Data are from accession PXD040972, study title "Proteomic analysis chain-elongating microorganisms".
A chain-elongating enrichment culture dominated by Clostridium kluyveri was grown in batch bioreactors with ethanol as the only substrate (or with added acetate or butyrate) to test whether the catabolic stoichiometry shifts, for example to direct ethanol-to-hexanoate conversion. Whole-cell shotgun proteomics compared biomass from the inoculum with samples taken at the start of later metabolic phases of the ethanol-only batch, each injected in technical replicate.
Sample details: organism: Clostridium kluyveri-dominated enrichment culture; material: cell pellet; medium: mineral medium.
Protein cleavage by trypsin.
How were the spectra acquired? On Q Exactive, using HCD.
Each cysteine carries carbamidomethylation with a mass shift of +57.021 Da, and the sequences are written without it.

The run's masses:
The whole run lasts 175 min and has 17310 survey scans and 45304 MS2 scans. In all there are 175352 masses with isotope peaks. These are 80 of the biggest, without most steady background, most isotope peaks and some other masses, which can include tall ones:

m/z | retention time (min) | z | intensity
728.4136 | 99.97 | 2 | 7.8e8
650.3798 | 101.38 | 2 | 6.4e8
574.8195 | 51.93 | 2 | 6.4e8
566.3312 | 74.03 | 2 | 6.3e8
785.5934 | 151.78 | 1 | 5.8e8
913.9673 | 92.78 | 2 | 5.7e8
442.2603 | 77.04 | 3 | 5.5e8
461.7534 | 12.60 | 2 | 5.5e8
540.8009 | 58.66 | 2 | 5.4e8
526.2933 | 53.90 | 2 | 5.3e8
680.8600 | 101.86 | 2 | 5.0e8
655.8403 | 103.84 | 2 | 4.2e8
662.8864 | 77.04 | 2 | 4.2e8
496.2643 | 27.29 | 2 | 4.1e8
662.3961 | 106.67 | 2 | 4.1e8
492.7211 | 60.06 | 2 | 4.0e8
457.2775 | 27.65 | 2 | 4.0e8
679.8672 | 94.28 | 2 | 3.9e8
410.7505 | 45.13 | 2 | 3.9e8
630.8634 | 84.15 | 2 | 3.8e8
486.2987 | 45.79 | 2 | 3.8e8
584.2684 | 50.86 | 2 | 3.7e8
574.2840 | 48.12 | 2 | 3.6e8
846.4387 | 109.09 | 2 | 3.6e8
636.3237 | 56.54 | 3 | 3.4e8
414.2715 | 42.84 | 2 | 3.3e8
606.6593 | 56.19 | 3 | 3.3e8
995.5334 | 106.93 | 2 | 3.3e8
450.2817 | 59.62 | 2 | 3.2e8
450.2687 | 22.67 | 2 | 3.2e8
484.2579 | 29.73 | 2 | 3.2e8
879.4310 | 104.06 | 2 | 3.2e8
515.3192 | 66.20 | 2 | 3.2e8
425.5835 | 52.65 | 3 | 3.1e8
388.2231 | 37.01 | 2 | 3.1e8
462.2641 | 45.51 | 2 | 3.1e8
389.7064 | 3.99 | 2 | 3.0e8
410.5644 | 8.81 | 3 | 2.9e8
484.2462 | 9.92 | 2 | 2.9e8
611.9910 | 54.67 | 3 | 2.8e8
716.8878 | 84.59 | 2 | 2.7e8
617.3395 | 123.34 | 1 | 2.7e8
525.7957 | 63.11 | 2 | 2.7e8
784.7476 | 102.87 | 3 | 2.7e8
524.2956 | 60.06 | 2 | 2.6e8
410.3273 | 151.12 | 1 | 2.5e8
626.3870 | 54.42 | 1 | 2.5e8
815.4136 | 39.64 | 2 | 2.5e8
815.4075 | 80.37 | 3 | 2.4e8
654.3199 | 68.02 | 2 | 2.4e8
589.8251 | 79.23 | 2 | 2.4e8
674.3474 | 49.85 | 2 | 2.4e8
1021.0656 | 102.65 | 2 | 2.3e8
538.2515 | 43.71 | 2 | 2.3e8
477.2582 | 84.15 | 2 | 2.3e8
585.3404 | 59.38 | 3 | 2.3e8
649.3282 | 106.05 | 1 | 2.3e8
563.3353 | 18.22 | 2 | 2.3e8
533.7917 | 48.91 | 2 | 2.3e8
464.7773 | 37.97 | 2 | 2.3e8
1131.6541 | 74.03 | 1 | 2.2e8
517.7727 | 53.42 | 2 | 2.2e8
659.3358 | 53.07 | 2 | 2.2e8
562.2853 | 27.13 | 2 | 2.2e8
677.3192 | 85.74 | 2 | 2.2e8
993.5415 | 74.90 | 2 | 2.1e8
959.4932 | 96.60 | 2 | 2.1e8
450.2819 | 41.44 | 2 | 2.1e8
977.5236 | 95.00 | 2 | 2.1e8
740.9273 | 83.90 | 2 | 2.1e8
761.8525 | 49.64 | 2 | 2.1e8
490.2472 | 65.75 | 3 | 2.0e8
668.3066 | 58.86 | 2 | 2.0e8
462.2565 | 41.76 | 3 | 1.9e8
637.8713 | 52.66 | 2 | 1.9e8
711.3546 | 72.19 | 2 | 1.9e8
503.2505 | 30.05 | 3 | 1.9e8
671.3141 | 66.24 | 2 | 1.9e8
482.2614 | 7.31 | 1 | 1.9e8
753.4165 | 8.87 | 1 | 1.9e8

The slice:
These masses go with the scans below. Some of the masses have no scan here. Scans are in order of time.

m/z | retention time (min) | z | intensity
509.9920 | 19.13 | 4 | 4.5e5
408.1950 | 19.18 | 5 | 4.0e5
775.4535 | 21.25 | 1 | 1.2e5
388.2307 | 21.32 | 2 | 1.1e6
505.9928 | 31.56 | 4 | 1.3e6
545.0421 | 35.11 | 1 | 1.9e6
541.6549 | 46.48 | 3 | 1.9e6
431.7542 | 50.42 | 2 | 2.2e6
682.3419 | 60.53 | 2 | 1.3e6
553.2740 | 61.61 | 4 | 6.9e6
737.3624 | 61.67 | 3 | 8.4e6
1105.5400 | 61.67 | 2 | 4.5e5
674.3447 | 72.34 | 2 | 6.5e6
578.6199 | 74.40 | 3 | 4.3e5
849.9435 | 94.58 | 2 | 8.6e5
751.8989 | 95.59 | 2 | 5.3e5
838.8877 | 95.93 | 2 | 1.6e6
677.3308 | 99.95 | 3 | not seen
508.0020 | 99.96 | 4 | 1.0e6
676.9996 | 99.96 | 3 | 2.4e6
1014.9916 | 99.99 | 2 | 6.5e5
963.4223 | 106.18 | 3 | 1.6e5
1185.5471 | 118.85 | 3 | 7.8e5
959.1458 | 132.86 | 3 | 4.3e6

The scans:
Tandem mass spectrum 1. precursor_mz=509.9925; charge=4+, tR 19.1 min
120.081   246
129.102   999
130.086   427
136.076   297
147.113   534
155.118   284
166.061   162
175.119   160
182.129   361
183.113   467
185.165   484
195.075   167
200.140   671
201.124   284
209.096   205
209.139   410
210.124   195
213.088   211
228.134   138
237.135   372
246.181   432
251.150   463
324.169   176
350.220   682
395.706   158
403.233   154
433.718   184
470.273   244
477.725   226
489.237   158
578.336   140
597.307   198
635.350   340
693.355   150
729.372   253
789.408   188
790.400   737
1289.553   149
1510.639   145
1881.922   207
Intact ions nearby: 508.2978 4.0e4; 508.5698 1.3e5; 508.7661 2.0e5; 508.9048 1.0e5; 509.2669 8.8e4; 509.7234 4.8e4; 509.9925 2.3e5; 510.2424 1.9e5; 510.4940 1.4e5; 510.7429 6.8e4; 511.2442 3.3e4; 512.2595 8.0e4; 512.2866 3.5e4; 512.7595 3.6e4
Annotation: 147.113 y1 +K; 246.181 y2 +V; 470.273 y4 +SH; 729.372 y6 +CV; 433.718 y7++ +H; 350.220 b3 +VIH; 578.336 b5 +VE; 635.350 b6 +G; 129.102 y1-H2O; 130.086 y1-NH3; 489.237 y8-NH3++; 185.165 a2; 324.169 internal VSH
Rank 1: VIHVEGM[Oxidation]TCQHCVSHVK
Assignment confidence: confident

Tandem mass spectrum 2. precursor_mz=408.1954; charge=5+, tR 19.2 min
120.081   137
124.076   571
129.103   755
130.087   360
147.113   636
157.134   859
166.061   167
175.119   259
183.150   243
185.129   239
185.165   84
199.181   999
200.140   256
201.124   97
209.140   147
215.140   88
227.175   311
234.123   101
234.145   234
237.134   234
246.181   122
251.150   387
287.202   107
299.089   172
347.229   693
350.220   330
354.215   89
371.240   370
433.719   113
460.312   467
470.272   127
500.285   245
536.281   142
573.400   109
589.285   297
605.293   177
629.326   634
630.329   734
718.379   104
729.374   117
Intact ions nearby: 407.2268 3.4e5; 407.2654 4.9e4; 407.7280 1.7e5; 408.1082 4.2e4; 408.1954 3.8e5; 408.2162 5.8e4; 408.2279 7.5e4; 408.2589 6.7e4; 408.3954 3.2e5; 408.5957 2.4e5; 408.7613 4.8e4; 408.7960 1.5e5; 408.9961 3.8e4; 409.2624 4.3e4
The same neutral mass as scan 1, in a different charge state and at about the same time. Recurring here: that scan's b3, y1, y2, y4, y6 and y7++.
Annotation: 147.113 y1 +K; 246.181 y2 +V; 470.272 y4 +SH; 729.374 y6 +CV; 433.719 y7++ +H; 350.220 b3 +VIH; 129.103 y1-H2O; 130.087 y1-NH3; 185.165 a2
Rank 1: VIHVEGM[Oxidation]TCQHCVSHVK
Assignment confidence: fairly confident

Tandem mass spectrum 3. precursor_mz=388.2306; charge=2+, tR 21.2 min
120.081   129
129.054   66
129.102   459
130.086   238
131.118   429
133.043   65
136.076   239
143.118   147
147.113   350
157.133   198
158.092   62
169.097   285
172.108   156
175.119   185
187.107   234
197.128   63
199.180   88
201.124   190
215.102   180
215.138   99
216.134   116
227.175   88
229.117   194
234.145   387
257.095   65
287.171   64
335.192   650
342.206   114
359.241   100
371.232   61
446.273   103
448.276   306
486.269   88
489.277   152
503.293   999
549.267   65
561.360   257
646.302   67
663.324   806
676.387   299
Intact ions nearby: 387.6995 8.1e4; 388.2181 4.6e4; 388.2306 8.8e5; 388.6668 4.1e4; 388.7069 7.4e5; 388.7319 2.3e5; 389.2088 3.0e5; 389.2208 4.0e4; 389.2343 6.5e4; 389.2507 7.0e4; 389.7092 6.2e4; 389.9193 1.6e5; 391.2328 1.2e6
Annotation: 147.113 y1 +K; 234.145 y2 +S; 335.192 y3 +T; 448.276 y4 +I; 561.360 y5 +I; 676.387 y6 +D; 215.102 b2 +VD; 129.102 y1-H2O; 130.086 y1-NH3; 216.134 y2-H2O; 187.107 a2
Rank 1: VDIITSK
Assignment confidence: confident

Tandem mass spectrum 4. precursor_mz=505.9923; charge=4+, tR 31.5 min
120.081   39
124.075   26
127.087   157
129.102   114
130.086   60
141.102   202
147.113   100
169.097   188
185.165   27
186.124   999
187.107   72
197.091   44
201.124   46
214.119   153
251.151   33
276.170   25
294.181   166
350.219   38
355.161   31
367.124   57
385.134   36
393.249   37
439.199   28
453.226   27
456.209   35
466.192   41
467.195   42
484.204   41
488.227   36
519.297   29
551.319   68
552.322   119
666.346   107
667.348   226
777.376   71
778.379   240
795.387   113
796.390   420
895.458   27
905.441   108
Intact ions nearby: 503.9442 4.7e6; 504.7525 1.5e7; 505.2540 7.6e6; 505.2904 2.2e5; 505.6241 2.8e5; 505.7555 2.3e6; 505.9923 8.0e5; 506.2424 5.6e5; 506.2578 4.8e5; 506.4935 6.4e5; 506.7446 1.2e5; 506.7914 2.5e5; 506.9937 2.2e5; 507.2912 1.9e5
Annotation: 147.113 y1 +K; 350.219 b3 +VIH; 129.102 y1-H2O; 130.086 y1-NH3; 552.322 y5-NH3; 276.170 y5-H2O++; 185.165 a2
Rank 1: VIHVEGMTCQHCVSHVK
Assignment confidence: tentative

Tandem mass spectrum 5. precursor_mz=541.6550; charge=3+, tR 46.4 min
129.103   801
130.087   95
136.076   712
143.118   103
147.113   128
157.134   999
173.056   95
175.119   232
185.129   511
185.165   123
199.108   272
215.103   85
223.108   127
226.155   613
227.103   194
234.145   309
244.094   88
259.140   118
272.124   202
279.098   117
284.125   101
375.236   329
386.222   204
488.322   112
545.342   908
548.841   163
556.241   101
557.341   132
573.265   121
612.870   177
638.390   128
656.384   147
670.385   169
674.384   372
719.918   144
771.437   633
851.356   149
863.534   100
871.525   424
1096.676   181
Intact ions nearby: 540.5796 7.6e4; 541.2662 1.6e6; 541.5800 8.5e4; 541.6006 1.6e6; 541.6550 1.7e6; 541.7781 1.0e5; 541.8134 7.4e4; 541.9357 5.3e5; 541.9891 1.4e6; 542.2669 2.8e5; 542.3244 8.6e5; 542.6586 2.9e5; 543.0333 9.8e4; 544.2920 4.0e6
Annotation: 147.113 y1 +K; 234.145 y2 +S; 871.525 y8; 1096.676 y10 +PK; 548.841 y10++; 612.870 y12++ +GA; 670.385 y13++ +D; 719.918 y14++ +V; 185.129 b2 +AL; 129.103 y1-H2O; 130.087 y1-NH3; 157.134 a2; 244.094 internal DGA; 272.124 internal VDG; 638.390 internal PLKEAV
Rank 1: ALVDGAPKPLKEAVSK
Assignment confidence: fairly confident

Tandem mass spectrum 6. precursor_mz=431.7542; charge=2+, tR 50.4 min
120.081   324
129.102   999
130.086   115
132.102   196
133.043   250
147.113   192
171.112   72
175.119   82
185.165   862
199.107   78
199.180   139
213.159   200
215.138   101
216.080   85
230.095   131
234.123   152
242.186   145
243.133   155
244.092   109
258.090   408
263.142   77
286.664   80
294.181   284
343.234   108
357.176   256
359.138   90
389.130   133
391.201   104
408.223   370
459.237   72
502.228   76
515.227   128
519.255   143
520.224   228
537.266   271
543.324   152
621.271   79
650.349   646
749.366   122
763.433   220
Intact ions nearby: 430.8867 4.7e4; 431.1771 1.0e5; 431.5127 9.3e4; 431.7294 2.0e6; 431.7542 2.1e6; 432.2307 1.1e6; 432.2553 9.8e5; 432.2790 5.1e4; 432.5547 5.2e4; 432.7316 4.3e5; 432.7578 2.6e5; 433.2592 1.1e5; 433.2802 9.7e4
Annotation: 147.113 y1 +K; 294.181 y2 +F; 408.223 y3 +N; 537.266 y4 +E; 650.349 y5 +I; 763.433 y6 +L; 213.159 b2 +VL; 129.102 y1-H2O; 130.086 y1-NH3; 391.201 y3-NH3; 519.255 y4-H2O; 185.165 a2; 215.138 internal IE-CO; 243.133 internal IE; 244.092 internal EN; 357.176 internal IEN; 120.081 imm. F
Rank 1: VLIENFK
Assignment confidence: confident

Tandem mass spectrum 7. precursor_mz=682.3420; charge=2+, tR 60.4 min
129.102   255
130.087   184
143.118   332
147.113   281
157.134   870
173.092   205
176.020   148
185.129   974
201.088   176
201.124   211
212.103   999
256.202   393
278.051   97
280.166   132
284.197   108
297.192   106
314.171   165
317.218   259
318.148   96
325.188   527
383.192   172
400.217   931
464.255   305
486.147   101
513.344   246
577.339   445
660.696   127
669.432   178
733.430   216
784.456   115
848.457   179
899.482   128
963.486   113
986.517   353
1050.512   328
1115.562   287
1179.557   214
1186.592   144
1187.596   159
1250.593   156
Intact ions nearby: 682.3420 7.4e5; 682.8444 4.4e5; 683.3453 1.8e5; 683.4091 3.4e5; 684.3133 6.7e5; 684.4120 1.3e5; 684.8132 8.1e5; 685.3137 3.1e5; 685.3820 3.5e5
Annotation: 147.113 y1 +K; 317.218 y3 +GI; 464.255 y4 +M[Oxidation]; 577.339 y5 +L; 733.430 y7 +GV; 848.457 y8 +D; 963.486 y9 +D; 1050.512 y10 +S; 1179.557 y11 +E; 1250.593 y12 +A; 185.129 b2 +IA; 314.171 b3 +E; 129.102 y1-H2O; 130.087 y1-NH3; 513.344 y5-CH4SO; 669.432 y7-CH4SO; 784.456 y8-CH4SO; 899.482 y9-CH4SO; 986.517 y10-CH4SO; 1115.562 y11-CH4SO; 1186.592 y12-CH4SO; 383.192 b4-H2O; 157.134 a2; 173.092 internal AE-CO; 201.088 internal AE; 318.148 internal LM[Oxidation]G; 1187.596 y12-CH4SO 13C
Rank 1: IAESDDGVLM[Oxidation]GIK
Assignment confidence: confident

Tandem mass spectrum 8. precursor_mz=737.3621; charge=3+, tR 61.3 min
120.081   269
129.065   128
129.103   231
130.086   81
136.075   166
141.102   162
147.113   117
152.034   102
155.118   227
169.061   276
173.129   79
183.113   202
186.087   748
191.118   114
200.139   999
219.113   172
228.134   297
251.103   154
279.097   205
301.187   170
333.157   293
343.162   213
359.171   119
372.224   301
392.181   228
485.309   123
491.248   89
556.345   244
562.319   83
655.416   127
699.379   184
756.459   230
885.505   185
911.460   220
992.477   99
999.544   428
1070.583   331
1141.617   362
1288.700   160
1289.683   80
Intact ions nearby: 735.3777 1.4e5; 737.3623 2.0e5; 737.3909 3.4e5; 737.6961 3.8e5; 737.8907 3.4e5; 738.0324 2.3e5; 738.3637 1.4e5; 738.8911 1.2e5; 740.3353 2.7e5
Annotation: 147.113 y1 +K; 562.319 y6; 699.379 y7 +H; 911.460 y9 +PD; 228.134 b2 +NI; 343.162 b3 +D; 129.103 y1-H2O; 130.086 y1-NH3; 200.139 a2; 392.181 internal IDY; 491.248 internal DYIV; 136.075 imm. Y
Rank 1: NIDYIVVDHTEPDHSGSIAK
Assignment confidence: fairly confident

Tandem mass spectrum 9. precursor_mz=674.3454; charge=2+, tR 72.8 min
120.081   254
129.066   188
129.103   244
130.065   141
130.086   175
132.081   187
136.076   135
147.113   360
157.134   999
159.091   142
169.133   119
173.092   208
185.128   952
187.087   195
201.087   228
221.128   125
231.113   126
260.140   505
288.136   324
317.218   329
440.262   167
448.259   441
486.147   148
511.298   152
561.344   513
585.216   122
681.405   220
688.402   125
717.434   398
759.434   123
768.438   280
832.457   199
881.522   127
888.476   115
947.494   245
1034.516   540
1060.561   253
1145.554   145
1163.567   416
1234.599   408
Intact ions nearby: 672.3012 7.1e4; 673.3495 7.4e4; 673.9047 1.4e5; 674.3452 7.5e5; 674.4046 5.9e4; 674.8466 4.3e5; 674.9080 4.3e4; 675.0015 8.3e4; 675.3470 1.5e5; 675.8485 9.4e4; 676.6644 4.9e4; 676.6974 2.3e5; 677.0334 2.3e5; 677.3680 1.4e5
Against scan 7, the neutral mass is about 15.99 Da lighter. Shared peaks include scan 7's b2, y1 and y3. Shifted by that mass: that scan's y4 to 448.259, y5 to 561.344, y7 to 717.434, y8 to 832.457, y9 to 947.494.
Annotation: 147.113 y1 +K; 317.218 y3 +GI; 448.259 y4 +M; 561.344 y5 +L; 717.434 y7 +GV; 832.457 y8 +D; 947.494 y9 +D; 1034.516 y10 +S; 1163.567 y11 +E; 1234.599 y12 +A; 185.128 b2 +IA; 129.103 y1-H2O; 130.086 y1-NH3; 1145.554 y11-H2O; 157.134 a2; 173.092 internal AE-CO; 201.087 internal AE
Rank 1: IAESDDGVLMGIK
Assignment confidence: confident

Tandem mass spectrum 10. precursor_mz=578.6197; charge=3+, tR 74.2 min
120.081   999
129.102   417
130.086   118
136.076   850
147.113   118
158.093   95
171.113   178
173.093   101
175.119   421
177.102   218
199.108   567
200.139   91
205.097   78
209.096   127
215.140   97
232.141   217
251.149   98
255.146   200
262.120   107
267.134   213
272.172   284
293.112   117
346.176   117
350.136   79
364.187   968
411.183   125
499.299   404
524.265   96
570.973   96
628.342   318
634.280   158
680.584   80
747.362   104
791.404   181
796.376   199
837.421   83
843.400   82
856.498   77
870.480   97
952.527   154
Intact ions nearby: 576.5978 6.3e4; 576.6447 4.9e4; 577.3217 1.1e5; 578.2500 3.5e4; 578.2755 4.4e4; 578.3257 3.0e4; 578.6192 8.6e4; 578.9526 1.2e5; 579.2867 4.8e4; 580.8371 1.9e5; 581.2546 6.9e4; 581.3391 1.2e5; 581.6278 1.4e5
Annotation: 175.119 y1 +R; 272.172 y2 +P; 499.299 y4 +NI; 628.342 y5 +E; 791.404 y6 +Y; 411.183 b4; 524.265 b5 +I; 796.376 b9; 158.093 y1-NH3; 255.146 y2-NH3; 177.102 internal GF-CO; 205.097 internal GF; 215.140 internal IT; 251.149 internal HI; 262.120 internal GGF; 293.112 internal YE; 120.081 imm. F; 136.076 imm. Y
Rank 1: AMAHITGGGFYENIPR
Assignment confidence: confident

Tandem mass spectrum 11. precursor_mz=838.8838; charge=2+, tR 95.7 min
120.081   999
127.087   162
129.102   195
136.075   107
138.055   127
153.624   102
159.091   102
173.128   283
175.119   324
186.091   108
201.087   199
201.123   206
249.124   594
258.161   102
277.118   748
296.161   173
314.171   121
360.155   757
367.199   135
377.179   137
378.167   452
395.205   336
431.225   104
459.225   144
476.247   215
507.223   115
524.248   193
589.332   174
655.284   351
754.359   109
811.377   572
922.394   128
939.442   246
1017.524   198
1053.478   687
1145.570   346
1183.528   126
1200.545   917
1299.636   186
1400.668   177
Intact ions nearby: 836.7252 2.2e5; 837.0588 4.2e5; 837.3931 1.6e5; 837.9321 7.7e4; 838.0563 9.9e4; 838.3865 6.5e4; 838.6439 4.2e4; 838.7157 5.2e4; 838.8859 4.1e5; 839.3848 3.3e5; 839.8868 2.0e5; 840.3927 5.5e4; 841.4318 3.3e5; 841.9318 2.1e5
Annotation: 175.119 y1 +R; 395.205 y3 +GY; 524.248 y4 +E; 655.284 y5 +M; 754.359 y6 +V; 811.377 y7 +G; 939.442 y8 +Q; 1053.478 y9 +N; 1200.545 y10 +F; 1299.636 y11 +V; 1400.668 y12 +T; 277.118 b2 +FE; 378.167 b3 +T; 507.223 y4-NH3; 1183.528 y10-NH3; 360.155 b3-H2O; 459.225 b4-H2O; 249.124 a2; 173.128 internal TV-CO; 201.123 internal TV; 120.081 imm. F; 136.075 imm. Y
Rank 1: FETVFNQGVMEGYR
Assignment confidence: fairly confident

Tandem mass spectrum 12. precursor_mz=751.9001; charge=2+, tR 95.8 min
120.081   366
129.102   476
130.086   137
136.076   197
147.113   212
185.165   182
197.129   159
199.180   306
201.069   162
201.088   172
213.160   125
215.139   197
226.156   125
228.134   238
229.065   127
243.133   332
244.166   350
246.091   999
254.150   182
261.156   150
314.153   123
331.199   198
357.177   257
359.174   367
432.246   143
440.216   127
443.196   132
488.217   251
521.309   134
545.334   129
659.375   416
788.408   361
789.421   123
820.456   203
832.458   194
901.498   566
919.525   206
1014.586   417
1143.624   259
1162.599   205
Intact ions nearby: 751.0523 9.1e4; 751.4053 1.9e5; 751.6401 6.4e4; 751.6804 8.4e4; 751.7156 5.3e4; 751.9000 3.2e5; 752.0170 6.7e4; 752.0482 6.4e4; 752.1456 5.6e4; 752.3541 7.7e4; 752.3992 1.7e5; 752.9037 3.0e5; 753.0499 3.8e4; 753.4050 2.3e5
Annotation: 147.113 y1 +K; 244.166 y2 +P; 331.199 y3 +S; 432.246 y4 +T; 545.334 y5 +I; 659.375 y7 +GG; 788.408 y8 +E; 901.498 y9 +I; 1014.586 y10 +I; 1143.624 y11 +E; 246.091 b2 +MN; 359.174 b3 +L; 488.217 b4 +E; 129.102 y1-H2O; 130.086 y1-NH3; 226.156 y2-H2O; 229.065 b2-NH3; 197.129 internal IT-H2O; 215.139 internal IT; 228.134 internal NL; 243.133 internal LE; 357.177 internal NLE
Rank 1: MNLEIIEGGITSPK with an M+1 precursor
Assignment confidence: confident

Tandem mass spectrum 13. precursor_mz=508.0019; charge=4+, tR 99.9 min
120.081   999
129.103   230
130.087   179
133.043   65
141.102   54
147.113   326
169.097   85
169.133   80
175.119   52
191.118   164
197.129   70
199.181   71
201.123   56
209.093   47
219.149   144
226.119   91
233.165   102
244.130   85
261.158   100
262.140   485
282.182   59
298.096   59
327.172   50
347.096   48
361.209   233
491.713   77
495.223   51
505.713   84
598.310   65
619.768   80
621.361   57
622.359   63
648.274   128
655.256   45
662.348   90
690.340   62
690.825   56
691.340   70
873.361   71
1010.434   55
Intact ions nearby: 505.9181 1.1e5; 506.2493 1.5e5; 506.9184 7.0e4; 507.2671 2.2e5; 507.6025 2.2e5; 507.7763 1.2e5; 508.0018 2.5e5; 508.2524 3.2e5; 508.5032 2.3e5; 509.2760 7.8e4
Annotation: 147.113 y1 +K; 262.140 y2 +D; 361.209 y3 +V; 621.361 y5 +LF; 873.361 b7; 505.713 b8++ +H; 619.768 b10++ +LD; 648.274 b11++ +G; 129.103 y1-H2O; 130.087 y1-NH3; 244.130 y2-H2O; 191.118 a2; 298.096 internal CH; 495.223 internal HEID; 120.081 imm. F; 133.043 imm. C(cam)
Rank 1: AFCHEIDHLDGILFVDK
Assignment confidence: confident

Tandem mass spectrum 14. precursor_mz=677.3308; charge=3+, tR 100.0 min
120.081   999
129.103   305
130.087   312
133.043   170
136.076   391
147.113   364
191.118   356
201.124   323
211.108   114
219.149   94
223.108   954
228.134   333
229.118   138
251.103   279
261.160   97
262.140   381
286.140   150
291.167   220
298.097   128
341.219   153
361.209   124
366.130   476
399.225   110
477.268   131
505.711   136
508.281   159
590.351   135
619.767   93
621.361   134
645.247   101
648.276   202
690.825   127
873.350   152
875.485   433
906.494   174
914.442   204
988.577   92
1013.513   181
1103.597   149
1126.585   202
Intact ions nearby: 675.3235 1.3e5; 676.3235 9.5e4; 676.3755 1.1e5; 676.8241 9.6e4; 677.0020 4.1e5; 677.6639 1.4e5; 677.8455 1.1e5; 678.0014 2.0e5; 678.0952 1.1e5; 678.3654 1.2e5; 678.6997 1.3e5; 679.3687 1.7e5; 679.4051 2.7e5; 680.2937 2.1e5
Annotation: 147.113 y1 +K; 262.140 y2 +D; 361.209 y3 +V; 508.281 y4 +F; 621.361 y5 +L; 906.494 y8 +DGI; 645.247 b5; 873.350 b7 +ID; 505.711 b8++ +H; 619.767 b10++ +LD; 648.276 b11++ +G; 129.103 y1-H2O; 130.087 y1-NH3; 191.118 a2; 286.140 internal LDG; 399.225 internal LDGI; 120.081 imm. F; 133.043 imm. C(cam)
Rank 1: AFCHEIDHLDGILFVDK with an M+1 precursor
Assignment confidence: confident

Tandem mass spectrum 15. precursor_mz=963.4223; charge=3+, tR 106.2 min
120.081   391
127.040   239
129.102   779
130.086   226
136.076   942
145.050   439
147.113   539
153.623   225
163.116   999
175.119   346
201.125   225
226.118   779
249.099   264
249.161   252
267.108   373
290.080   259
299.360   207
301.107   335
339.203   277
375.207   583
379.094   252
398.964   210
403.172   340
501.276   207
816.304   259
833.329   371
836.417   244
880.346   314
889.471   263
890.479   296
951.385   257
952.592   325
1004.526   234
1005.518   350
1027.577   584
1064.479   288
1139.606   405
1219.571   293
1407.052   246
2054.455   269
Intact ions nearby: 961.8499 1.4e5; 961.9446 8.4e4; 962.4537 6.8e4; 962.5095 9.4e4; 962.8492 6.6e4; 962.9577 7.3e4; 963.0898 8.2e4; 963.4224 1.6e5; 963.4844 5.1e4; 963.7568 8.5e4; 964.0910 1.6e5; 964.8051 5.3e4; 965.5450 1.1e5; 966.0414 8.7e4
Annotation: 147.113 y1 +K; 375.207 y3 +PM; 880.346 y7; 951.385 y8 +A; 290.080 b2 +CE; 833.329 b7; 129.102 y1-H2O; 130.086 y1-NH3; 816.304 b7-NH3; 136.076 imm. Y
Rank 1: CEVCGNIVEVLYN[Deamidated]GGGTLACCGQPMK with an M+1 precursor
Assignment confidence: fairly confident

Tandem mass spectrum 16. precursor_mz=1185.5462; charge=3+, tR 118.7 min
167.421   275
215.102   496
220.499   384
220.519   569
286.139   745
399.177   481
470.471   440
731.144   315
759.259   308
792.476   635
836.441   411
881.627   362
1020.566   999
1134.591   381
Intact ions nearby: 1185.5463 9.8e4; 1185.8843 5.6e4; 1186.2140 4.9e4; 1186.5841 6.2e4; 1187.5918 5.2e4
Annotation: 792.476 y7; 1020.566 y9 +PM; 215.102 b2 +VD; 286.139 b3 +A; 1134.591 y10-NH3
Rank 1: VDAIGAGDQGMMFGFATNETPEYMPMPINLAHK with an M+1 precursor
Assignment confidence: tentative

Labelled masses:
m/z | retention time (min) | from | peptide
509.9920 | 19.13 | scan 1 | VIHVEGM[Oxidation]TCQHCVSHVK
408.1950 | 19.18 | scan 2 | VIHVEGM[Oxidation]TCQHCVSHVK
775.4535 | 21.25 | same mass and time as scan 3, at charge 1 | VDIITSK
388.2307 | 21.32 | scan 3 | VDIITSK
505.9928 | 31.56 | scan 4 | VIHVEGMTCQHCVSHVK (uncertain)
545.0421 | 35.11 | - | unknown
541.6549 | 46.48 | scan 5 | ALVDGAPKPLKEAVSK
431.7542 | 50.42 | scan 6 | VLIENFK
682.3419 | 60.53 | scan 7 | IAESDDGVLM[Oxidation]GIK
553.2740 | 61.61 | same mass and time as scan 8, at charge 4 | NIDYIVVDHTEPDHSGSIAK
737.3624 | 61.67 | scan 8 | NIDYIVVDHTEPDHSGSIAK
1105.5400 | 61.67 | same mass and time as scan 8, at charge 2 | NIDYIVVDHTEPDHSGSIAK
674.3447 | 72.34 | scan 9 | IAESDDGVLMGIK
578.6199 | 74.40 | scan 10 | AMAHITGGGFYENIPR
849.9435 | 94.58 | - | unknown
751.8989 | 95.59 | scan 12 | MNLEIIEGGITSPK with an M+1 precursor
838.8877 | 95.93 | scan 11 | FETVFNQGVMEGYR
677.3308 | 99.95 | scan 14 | AFCHEIDHLDGILFVDK with an M+1 precursor
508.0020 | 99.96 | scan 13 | AFCHEIDHLDGILFVDK
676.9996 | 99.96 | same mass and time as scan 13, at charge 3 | AFCHEIDHLDGILFVDK
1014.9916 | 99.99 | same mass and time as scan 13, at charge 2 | AFCHEIDHLDGILFVDK
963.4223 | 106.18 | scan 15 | CEVCGNIVEVLYN[Deamidated]GGGTLACCGQPMK with an M+1 precursor
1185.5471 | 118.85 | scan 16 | VDAIGAGDQGMMFGFATNETPEYMPMPINLAHK with an M+1 precursor (uncertain)
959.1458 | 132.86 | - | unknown